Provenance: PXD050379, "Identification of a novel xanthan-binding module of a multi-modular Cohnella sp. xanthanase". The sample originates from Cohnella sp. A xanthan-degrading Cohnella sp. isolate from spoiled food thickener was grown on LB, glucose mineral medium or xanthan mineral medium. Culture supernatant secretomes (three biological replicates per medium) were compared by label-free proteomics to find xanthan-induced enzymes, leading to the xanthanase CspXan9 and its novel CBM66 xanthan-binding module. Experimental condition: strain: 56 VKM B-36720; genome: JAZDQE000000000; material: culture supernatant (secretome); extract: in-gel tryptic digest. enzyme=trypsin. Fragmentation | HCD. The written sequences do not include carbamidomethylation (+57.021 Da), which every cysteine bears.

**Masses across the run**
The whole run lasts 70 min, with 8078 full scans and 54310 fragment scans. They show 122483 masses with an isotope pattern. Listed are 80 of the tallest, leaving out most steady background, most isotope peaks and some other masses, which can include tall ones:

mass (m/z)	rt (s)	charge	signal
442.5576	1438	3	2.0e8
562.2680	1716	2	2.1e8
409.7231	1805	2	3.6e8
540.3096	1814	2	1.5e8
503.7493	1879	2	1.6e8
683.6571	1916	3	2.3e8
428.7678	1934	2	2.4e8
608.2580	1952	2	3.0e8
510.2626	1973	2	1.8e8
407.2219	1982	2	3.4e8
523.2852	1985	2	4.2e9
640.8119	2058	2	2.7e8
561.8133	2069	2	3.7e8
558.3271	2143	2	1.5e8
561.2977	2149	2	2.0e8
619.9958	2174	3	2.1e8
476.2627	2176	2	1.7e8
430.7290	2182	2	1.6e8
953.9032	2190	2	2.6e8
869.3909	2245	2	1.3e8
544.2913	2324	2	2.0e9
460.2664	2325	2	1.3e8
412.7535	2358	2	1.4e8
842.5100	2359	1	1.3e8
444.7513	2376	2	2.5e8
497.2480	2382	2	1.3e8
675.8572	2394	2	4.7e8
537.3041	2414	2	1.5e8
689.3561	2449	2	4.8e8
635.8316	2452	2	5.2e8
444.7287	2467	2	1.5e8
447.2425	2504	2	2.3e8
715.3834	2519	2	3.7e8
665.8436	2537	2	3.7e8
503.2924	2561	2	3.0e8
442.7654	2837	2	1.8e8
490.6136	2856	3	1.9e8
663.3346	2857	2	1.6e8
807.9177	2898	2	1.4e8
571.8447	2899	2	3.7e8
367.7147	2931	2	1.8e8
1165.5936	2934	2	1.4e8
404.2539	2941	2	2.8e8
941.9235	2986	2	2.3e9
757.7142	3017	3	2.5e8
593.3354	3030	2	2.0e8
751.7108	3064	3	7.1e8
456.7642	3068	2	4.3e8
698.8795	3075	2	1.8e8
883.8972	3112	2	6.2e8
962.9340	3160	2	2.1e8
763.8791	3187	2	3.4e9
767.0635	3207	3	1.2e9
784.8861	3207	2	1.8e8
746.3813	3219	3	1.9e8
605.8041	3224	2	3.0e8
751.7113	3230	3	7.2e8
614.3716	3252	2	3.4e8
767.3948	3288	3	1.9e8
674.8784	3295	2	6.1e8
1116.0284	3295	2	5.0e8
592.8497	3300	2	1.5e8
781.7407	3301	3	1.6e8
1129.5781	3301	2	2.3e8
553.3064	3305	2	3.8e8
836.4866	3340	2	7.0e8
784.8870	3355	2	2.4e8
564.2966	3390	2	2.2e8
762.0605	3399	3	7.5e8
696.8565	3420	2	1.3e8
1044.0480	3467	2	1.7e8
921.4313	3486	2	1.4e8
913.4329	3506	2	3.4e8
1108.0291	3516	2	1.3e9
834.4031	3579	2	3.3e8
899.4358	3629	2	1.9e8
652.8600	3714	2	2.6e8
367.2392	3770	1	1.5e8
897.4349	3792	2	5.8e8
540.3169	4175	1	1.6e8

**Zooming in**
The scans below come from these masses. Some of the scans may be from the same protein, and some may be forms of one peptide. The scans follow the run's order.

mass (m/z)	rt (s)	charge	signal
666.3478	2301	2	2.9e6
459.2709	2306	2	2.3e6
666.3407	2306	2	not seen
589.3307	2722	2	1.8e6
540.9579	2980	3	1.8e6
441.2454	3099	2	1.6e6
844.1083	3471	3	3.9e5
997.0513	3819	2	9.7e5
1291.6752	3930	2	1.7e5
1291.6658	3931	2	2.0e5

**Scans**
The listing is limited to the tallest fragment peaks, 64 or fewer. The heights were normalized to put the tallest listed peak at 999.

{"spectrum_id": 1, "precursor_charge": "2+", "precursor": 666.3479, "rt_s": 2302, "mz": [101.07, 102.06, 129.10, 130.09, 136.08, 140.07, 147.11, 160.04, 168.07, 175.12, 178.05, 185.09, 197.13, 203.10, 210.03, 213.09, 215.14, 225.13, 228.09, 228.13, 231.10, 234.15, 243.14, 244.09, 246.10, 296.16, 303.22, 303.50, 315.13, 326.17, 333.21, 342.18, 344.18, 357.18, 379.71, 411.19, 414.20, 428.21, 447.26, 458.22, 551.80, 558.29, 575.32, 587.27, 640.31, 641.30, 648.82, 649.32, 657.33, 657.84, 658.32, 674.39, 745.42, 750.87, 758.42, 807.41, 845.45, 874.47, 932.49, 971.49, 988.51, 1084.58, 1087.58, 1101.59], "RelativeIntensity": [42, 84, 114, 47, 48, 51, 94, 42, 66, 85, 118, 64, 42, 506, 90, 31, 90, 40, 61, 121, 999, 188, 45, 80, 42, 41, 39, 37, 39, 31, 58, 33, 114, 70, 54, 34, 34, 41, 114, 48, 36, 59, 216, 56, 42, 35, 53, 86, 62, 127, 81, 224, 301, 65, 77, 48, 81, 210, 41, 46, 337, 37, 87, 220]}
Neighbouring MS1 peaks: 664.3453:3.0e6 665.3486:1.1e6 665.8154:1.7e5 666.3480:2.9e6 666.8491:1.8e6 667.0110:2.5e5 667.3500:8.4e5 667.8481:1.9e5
Peptide candidates:
  TELNEAVQNVSK, 99%
Protein: Beta sliding clamp (dnaN, A0ABT6TRW8, Cohnella hashimotonis)
Peak identities: 101.07 Q immonium, 102.06 E immonium, 129.10 y1-H2O, 130.09 y1-NH3, 147.11 y1, 203.10 a2, 213.09 b2-H2O, 215.14 int(EL-CO), 225.13 int(EL-H2O), 228.13 int(LN), 231.10 b2, 234.15 y2, 243.14 int(EL), 244.09 int(NE), 315.13 int(NEA), 326.17 b3-H2O, 333.21 y3, 342.18 int(VQN), 344.18 b3, 357.18 int(ELN), 428.21 int(LNEA), 447.26 y4, 458.22 b4, 558.29 y5-NH3, 575.32 y5, 587.27 b5, 657.84 p-NH3++, 674.39 y6, 745.42 y7, 874.47 y8, 971.49 y9-NH3, 988.51 y9, 1101.59 y10

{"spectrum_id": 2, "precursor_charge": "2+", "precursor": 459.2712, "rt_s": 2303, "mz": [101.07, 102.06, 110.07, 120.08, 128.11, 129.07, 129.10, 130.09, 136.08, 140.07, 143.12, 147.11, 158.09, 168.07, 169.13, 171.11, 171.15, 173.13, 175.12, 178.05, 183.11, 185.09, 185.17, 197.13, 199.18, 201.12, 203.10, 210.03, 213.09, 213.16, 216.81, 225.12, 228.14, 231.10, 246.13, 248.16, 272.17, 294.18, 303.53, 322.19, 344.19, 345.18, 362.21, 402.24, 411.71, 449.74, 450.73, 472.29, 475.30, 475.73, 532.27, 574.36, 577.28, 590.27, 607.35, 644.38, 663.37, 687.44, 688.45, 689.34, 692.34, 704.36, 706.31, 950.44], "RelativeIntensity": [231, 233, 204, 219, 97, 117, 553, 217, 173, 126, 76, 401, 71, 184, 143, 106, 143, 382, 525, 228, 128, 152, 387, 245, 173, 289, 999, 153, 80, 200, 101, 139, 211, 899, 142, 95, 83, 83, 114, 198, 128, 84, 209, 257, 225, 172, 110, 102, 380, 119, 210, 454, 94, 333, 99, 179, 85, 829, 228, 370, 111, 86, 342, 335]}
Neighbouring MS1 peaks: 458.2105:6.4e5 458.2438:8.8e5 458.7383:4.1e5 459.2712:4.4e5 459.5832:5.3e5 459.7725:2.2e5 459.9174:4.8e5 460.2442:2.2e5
Peptide candidates:
  TELVLNTK, 80%
  none of these, 20%
Protein: Beta sliding clamp (dnaN, A0ABT6TRW8, Cohnella hashimotonis), if the peptide is right
Peak identities: 102.06 E immonium, 129.10 y1-H2O, 130.09 y1-NH3, 147.11 y1, 203.10 a2, 213.09 b2-H2O, 231.10 b2, 248.16 y2, 344.19 b3, 345.18 y3-NH3, 362.21 y3, 574.36 y5, 687.44 y6

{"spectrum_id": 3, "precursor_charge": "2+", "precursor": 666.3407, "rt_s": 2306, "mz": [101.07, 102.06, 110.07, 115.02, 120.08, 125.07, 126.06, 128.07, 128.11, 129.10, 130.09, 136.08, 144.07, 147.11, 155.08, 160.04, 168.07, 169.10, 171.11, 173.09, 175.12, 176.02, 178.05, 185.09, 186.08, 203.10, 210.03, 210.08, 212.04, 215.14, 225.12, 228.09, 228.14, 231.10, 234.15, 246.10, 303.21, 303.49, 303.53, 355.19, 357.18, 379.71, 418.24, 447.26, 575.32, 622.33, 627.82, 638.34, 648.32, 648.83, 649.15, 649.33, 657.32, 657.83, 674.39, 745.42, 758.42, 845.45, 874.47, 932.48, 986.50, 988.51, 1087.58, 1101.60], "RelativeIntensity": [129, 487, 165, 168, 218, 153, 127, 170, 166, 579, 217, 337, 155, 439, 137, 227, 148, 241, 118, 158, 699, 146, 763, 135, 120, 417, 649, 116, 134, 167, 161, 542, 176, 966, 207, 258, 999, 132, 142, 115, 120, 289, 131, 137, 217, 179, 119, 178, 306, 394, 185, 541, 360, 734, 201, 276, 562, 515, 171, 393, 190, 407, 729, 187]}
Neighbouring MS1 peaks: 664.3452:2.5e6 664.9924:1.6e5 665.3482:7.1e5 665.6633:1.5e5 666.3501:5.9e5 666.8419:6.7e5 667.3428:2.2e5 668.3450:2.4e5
Same precursor as scan 1 and at about the same time. The peaks in common include scan 1's y2, y4, y5, y6, y7, y8, y9 and y10.
Peptide candidates:
  TELNEAVQNVSK, 90%
Protein: Beta sliding clamp (dnaN, A0ABT6TRW8, Cohnella hashimotonis)
Peak identities: 101.07 Q immonium, 102.06 E immonium, 129.10 y1-H2O, 130.09 y1-NH3, 147.11 y1, 203.10 a2, 231.10 b2, 234.15 y2, 357.18 int(ELN), 447.26 y4, 575.32 y5, 657.83 p-NH3++, 674.39 y6, 745.42 y7, 874.47 y8, 988.51 y9, 1101.60 y10

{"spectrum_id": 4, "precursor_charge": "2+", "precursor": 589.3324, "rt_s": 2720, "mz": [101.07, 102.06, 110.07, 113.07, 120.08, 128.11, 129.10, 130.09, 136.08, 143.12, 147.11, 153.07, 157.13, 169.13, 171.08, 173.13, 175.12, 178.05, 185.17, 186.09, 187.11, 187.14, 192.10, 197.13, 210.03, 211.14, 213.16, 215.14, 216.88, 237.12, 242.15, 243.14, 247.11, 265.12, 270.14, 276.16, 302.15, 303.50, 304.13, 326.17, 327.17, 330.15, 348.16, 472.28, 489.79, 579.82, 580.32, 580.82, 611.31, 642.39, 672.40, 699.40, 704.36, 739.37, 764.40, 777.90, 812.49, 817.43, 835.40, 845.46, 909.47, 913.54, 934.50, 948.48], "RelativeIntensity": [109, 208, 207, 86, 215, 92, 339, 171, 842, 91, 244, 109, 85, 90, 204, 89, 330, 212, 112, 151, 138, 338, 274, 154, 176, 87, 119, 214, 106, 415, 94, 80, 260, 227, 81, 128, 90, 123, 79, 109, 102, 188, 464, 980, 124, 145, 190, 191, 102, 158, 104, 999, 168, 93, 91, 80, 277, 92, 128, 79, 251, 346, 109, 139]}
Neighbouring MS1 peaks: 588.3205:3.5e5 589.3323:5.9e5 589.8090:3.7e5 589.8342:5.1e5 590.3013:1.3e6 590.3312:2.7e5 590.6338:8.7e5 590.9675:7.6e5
Peptide candidates:
  YTTIGGIPVEK, 99%
Protein: Malate dehydrogenase (mdh, A0A3D9KDZ7, Cohnella phaseoli)
Peak identities: 102.06 E immonium, 129.10 y1-H2O, 130.09 y1-NH3, 136.08 Y immonium, 147.11 y1, 169.13 int(PV-CO), 187.14 int(TI-CO), 197.13 int(PV), 211.14 int(IP), 215.14 int(TI), 237.12 a2, 247.11 b2-H2O, 265.12 b2, 276.16 y2, 326.17 int(PVE), 348.16 b3-H2O, 472.28 y4, 580.32 p-H2O++, 580.82 p-NH3++, 642.39 y6, 699.40 y7, 812.49 y8, 913.54 y9

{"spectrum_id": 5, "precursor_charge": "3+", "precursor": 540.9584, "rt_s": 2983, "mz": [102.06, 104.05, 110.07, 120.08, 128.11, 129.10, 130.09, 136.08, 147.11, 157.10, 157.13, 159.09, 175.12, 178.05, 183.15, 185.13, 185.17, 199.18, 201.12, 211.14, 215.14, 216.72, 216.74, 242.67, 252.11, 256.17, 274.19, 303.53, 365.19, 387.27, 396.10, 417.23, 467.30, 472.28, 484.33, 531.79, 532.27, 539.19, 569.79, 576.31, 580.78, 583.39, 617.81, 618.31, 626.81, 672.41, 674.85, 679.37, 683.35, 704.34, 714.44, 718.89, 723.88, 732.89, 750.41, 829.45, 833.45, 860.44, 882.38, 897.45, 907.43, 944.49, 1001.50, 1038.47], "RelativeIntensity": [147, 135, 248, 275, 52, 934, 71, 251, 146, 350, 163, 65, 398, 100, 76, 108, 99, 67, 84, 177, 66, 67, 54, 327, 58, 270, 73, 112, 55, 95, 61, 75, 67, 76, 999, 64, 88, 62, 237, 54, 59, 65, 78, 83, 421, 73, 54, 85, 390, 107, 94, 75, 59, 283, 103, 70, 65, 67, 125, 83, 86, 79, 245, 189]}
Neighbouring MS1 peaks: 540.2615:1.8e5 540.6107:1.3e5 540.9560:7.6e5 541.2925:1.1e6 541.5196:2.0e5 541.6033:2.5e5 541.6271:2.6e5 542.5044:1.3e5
Peptide candidates:
  GVVLGGHGDDMVPLVR, 99%
Protein: Malate dehydrogenase (mdh, A0A3D9KDZ7, Cohnella phaseoli)
Peak identities: 104.05 M immonium, 110.07 H immonium, 129.10 a2, 157.10 b2, 175.12 y1, 183.15 int(PL-CO), 211.14 int(PL), 242.67 y4++, 252.11 int(GGH), 256.17 b3, 274.19 y2, 365.19 int(LGGH), 387.27 y3, 467.30 y4-NH3, 484.33 y4, 569.79 y10++, 583.39 y5, 626.81 y12++, 683.35 y13++, 714.44 y6, 723.88 b15++, 732.89 y14++, 829.45 y7, 907.43 b10, 944.49 y8, 1001.50 y9, 1038.47 b11

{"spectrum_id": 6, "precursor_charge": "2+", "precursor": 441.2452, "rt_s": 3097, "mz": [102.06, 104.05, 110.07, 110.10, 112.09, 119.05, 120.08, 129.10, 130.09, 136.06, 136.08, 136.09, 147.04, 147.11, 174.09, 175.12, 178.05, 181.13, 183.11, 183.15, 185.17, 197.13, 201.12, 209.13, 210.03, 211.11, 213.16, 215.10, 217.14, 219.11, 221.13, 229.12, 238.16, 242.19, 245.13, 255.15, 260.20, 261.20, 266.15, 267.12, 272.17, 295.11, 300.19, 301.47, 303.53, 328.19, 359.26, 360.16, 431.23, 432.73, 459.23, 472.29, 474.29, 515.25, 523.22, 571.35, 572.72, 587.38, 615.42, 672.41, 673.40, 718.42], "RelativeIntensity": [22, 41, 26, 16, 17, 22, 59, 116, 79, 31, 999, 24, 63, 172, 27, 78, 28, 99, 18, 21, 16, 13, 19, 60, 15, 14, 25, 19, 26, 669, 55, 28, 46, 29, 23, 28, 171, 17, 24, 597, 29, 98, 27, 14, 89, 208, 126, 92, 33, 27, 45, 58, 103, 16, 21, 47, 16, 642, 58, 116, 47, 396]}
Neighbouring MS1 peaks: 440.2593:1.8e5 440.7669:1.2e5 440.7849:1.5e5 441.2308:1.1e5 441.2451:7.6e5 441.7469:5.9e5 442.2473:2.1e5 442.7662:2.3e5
Peptide candidates:
  YMLDVLK, 99%
Protein: Beta sliding clamp (dnaN, A0ABT6TRW8, Cohnella hashimotonis)
Peak identities: 104.05 M immonium, 129.10 y1-H2O, 130.09 y1-NH3, 136.08 Y immonium, 147.11 y1, 185.17 int(VL-CO), 201.12 int(LD-CO), 213.16 int(VL), 215.10 int(DV), 217.14 int(ML-CO), 229.12 int(LD), 242.19 y2-H2O, 245.13 int(ML), 260.20 y2, 267.12 a2, 295.11 b2, 328.19 int(LDV), 359.26 y3, 360.16 int(MLD), 432.73 p-NH3++, 459.23 int(MLDV), 474.29 y4, 523.22 b4, 587.38 y5, 718.42 y6

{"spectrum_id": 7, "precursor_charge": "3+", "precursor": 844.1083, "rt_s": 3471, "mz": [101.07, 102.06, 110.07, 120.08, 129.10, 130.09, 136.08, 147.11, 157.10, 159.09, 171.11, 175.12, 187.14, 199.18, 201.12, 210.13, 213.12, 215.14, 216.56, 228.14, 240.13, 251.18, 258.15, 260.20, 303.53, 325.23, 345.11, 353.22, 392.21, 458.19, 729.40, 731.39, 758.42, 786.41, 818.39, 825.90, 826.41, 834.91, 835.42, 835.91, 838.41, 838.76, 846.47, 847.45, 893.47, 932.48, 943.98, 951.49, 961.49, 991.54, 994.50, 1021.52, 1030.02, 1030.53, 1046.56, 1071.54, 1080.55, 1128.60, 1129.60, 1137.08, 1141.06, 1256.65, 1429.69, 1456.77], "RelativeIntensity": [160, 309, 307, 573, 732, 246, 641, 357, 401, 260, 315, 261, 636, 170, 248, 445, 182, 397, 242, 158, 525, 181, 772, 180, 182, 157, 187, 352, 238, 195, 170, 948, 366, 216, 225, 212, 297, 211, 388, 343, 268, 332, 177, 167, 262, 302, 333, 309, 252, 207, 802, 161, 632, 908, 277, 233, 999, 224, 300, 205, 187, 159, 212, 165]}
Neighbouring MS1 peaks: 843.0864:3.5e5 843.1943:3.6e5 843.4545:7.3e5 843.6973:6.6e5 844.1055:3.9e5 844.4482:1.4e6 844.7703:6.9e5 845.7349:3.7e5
Peptide candidates:
  GVTLTASDTDISIQHFIPLESASK, 99%
Protein: Beta sliding clamp (dnaN, A0ABT6TRW8, Cohnella hashimotonis)
Peak identities: 101.07 Q immonium, 102.06 E immonium, 110.07 H immonium, 120.08 F immonium, 129.10 a2, 130.09 y1-NH3, 147.11 y1, 157.10 b2, 187.14 int(TL-CO), 201.12 int(VT), 215.14 int(TL), 240.13 b3-H2O, 258.15 b3, 353.22 b4-H2O, 392.21 y4, 731.39 y7, 834.91 b16-H2O++, 835.42 b16-NH3++, 893.47 y16++, 991.54 y9, 994.50 y18++, 1021.52 y19-NH3++, 1030.02 y19++, 1030.53 y19++ M+1, 1071.54 y20-H2O++, 1080.55 y20++, 1128.60 y10, 1129.60 y10 M+1, 1137.08 y21++, 1256.65 y11, 1456.77 y13

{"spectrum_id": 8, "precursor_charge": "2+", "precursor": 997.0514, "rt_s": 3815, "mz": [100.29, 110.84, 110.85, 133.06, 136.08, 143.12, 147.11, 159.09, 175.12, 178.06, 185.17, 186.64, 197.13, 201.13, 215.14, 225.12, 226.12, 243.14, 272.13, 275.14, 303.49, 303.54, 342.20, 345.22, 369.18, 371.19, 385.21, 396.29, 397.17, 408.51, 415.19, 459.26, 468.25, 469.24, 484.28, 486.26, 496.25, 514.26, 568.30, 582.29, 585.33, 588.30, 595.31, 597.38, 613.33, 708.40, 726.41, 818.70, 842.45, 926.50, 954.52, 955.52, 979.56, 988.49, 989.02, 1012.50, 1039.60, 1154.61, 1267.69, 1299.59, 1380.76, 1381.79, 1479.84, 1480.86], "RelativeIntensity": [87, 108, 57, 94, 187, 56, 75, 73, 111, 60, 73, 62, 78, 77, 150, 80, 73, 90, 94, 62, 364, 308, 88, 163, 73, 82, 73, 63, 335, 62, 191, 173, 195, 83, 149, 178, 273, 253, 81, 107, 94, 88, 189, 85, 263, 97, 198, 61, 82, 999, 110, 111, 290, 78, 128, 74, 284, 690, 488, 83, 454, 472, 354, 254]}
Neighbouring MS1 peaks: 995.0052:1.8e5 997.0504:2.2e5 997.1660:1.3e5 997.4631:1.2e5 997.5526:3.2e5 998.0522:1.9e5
Peptide candidates:
  ELGDVVLLDIPQLENPTK, 99%
Protein: Malate dehydrogenase (mdh, A0A3D9KDZ7, Cohnella phaseoli)
Peak identities: 147.11 y1, 215.14 a2, 225.12 b2-H2O, 226.12 int(PQ), 243.14 b2, 272.13 int(GDV), 342.20 int(LLD), 345.22 y3, 371.19 int(QLE), 385.21 int(LGDV), 397.17 b4-H2O, 415.19 b4, 459.26 y4, 468.25 int(PQLE), 486.26 a5, 496.25 b5-H2O, 514.26 b5, 582.29 int(PQLEN), 585.33 a6, 588.30 y5, 595.31 b6-H2O, 613.33 b6, 708.40 b7-H2O, 726.41 b7, 926.50 y8, 954.52 b9, 1039.60 y9, 1154.61 y10, 1267.69 y11, 1380.76 y12, 1479.84 y13

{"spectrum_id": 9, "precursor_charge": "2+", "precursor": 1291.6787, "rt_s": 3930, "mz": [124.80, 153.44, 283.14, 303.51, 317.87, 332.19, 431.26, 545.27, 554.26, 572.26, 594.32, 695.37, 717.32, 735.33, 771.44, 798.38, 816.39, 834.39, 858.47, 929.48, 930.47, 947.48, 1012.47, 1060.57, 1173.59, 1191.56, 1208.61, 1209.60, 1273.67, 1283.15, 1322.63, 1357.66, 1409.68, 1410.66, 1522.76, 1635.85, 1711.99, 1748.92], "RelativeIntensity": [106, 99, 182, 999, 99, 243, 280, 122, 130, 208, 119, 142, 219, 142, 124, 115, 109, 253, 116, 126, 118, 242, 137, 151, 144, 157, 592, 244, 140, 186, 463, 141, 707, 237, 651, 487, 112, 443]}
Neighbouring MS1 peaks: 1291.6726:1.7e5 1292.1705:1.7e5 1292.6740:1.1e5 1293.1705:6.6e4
Peptide candidates:
  TTSPNAYVIILSNPVDAMTYVANK, 90%
Protein: a variant or close relative of Malate dehydrogenase (mdh, A0A3D9KDZ7, Cohnella phaseoli)
Peak identities: 283.14 int(PNA), 332.19 y3, 431.26 y4, 545.27 int(PNAYV), 554.26 b6-H2O, 572.26 b6, 594.32 y5, 695.37 y6, 717.32 b7-H2O, 735.33 b7, 816.39 b8-H2O, 834.39 b8, 929.48 b9-H2O, 930.47 b9-NH3, 947.48 b9, 1012.47 y9, 1060.57 b10, 1191.56 y11-NH3, 1208.61 y11, 1283.15 p-NH3++, 1322.63 y12, 1409.68 y13, 1522.76 y14, 1635.85 y15, 1748.92 y16

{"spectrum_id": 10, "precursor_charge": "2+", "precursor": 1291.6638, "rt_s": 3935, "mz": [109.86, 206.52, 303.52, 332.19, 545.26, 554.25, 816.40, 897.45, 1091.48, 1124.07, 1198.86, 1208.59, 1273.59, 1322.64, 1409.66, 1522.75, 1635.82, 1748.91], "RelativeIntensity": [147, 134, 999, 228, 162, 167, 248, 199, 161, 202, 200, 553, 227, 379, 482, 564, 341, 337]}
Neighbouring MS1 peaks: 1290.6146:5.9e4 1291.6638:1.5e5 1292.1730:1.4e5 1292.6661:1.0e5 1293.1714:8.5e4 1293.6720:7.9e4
The same precursor as scan 9 and at about the same time. Shared peaks include that scan's y3, y11, y12, y13, y14 and y16.
Peptide candidates:
  TTSPNAYVIILSNPVDAMTYVANK, 90%
Protein: a variant or close relative of Malate dehydrogenase (mdh, A0A3D9KDZ7, Cohnella phaseoli)
Peak identities: 332.19 y3, 545.26 int(PNAYV), 554.25 b6-H2O, 816.40 b8-H2O, 897.45 y8, 1208.59 y11, 1322.64 y12, 1409.66 y13, 1522.75 y14, 1635.82 y15, 1748.91 y16

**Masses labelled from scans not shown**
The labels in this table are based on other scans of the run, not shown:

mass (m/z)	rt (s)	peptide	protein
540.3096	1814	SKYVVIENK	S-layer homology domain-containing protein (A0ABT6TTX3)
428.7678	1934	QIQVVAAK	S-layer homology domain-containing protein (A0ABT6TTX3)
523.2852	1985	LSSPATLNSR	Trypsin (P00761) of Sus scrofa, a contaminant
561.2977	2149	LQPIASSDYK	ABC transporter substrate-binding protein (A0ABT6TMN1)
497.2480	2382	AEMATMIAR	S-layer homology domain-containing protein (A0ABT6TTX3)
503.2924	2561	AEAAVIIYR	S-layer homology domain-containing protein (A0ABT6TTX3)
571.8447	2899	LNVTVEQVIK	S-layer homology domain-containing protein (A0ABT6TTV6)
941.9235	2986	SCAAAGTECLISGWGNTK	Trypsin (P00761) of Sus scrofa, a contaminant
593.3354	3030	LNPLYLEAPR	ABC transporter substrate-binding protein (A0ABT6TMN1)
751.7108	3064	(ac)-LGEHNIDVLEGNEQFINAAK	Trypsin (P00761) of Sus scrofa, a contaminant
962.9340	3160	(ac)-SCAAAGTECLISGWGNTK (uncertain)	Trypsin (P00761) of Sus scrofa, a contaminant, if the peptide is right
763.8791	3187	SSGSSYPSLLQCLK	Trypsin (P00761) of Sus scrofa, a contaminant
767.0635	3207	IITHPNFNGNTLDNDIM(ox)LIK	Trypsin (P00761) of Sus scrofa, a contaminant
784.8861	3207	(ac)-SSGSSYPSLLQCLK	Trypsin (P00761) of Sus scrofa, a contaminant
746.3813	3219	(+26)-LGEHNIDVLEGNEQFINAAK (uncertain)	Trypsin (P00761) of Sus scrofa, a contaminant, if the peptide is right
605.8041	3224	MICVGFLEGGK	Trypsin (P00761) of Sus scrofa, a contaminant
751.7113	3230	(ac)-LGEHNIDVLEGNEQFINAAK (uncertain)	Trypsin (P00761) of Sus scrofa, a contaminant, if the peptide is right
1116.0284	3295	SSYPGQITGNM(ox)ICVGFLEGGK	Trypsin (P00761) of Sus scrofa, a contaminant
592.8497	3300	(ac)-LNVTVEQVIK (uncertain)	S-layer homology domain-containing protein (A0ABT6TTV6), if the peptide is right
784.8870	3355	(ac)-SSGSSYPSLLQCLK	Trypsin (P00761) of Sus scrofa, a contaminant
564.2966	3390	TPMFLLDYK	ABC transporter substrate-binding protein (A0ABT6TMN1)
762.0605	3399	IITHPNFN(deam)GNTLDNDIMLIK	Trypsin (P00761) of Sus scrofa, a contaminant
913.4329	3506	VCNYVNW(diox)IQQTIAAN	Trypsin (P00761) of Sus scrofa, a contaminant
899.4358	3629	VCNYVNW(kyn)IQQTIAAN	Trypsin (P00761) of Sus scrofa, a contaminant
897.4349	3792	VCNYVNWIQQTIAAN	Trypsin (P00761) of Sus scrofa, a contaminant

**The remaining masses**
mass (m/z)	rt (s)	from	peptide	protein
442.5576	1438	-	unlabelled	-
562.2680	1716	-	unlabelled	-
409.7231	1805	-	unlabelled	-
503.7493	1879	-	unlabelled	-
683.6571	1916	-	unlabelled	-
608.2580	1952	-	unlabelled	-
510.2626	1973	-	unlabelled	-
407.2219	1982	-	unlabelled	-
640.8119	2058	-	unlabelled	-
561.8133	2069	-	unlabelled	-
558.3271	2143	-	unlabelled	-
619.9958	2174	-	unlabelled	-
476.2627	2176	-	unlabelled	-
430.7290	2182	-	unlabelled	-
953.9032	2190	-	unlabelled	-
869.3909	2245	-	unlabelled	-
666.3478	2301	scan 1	TELNEAVQNVSK	dnaN
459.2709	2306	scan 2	TELVLNTK (uncertain)	dnaN, if the peptide is right
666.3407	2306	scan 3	TELNEAVQNVSK	dnaN
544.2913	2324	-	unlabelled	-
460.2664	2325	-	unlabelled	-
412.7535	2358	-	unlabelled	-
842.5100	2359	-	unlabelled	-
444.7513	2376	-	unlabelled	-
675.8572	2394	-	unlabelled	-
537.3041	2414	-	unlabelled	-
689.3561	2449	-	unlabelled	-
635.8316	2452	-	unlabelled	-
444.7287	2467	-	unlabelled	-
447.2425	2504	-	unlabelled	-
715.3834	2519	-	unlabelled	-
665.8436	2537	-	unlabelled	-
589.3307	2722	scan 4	YTTIGGIPVEK	mdh
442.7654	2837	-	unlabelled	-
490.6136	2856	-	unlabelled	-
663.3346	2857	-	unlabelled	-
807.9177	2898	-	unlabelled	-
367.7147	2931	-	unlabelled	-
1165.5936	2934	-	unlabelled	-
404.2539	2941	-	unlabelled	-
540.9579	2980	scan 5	GVVLGGHGDDMVPLVR	mdh
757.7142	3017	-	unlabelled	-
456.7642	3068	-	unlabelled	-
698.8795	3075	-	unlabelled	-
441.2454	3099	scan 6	YMLDVLK	dnaN
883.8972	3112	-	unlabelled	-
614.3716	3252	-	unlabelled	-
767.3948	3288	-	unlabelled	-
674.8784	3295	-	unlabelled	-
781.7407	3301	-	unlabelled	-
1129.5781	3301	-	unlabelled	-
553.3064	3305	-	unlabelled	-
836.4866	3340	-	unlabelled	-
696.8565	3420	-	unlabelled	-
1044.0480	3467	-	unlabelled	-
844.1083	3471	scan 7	GVTLTASDTDISIQHFIPLESASK	dnaN
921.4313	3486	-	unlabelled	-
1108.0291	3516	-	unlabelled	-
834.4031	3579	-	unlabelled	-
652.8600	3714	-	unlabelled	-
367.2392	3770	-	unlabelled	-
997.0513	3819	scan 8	ELGDVVLLDIPQLENPTK	mdh
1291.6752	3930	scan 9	TTSPNAYVIILSNPVDAMTYVANK	a variant or close relative of mdh
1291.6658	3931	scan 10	TTSPNAYVIILSNPVDAMTYVANK	a variant or close relative of mdh
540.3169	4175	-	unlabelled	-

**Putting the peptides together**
- Scans 1, 3, 6 and 7: 3 peptides of Beta sliding clamp (dnaN, A0ABT6TRW8, Cohnella hashimotonis). These scans cover residues 8-19, 41-64 and 335-341 of its 380 residues. Scan 2 may belong here too.
- Scans 4, 5, 8, 9 and 10: 4 peptides of Malate dehydrogenase (mdh, A0A3D9KDZ7, Cohnella phaseoli) or of its close relatives.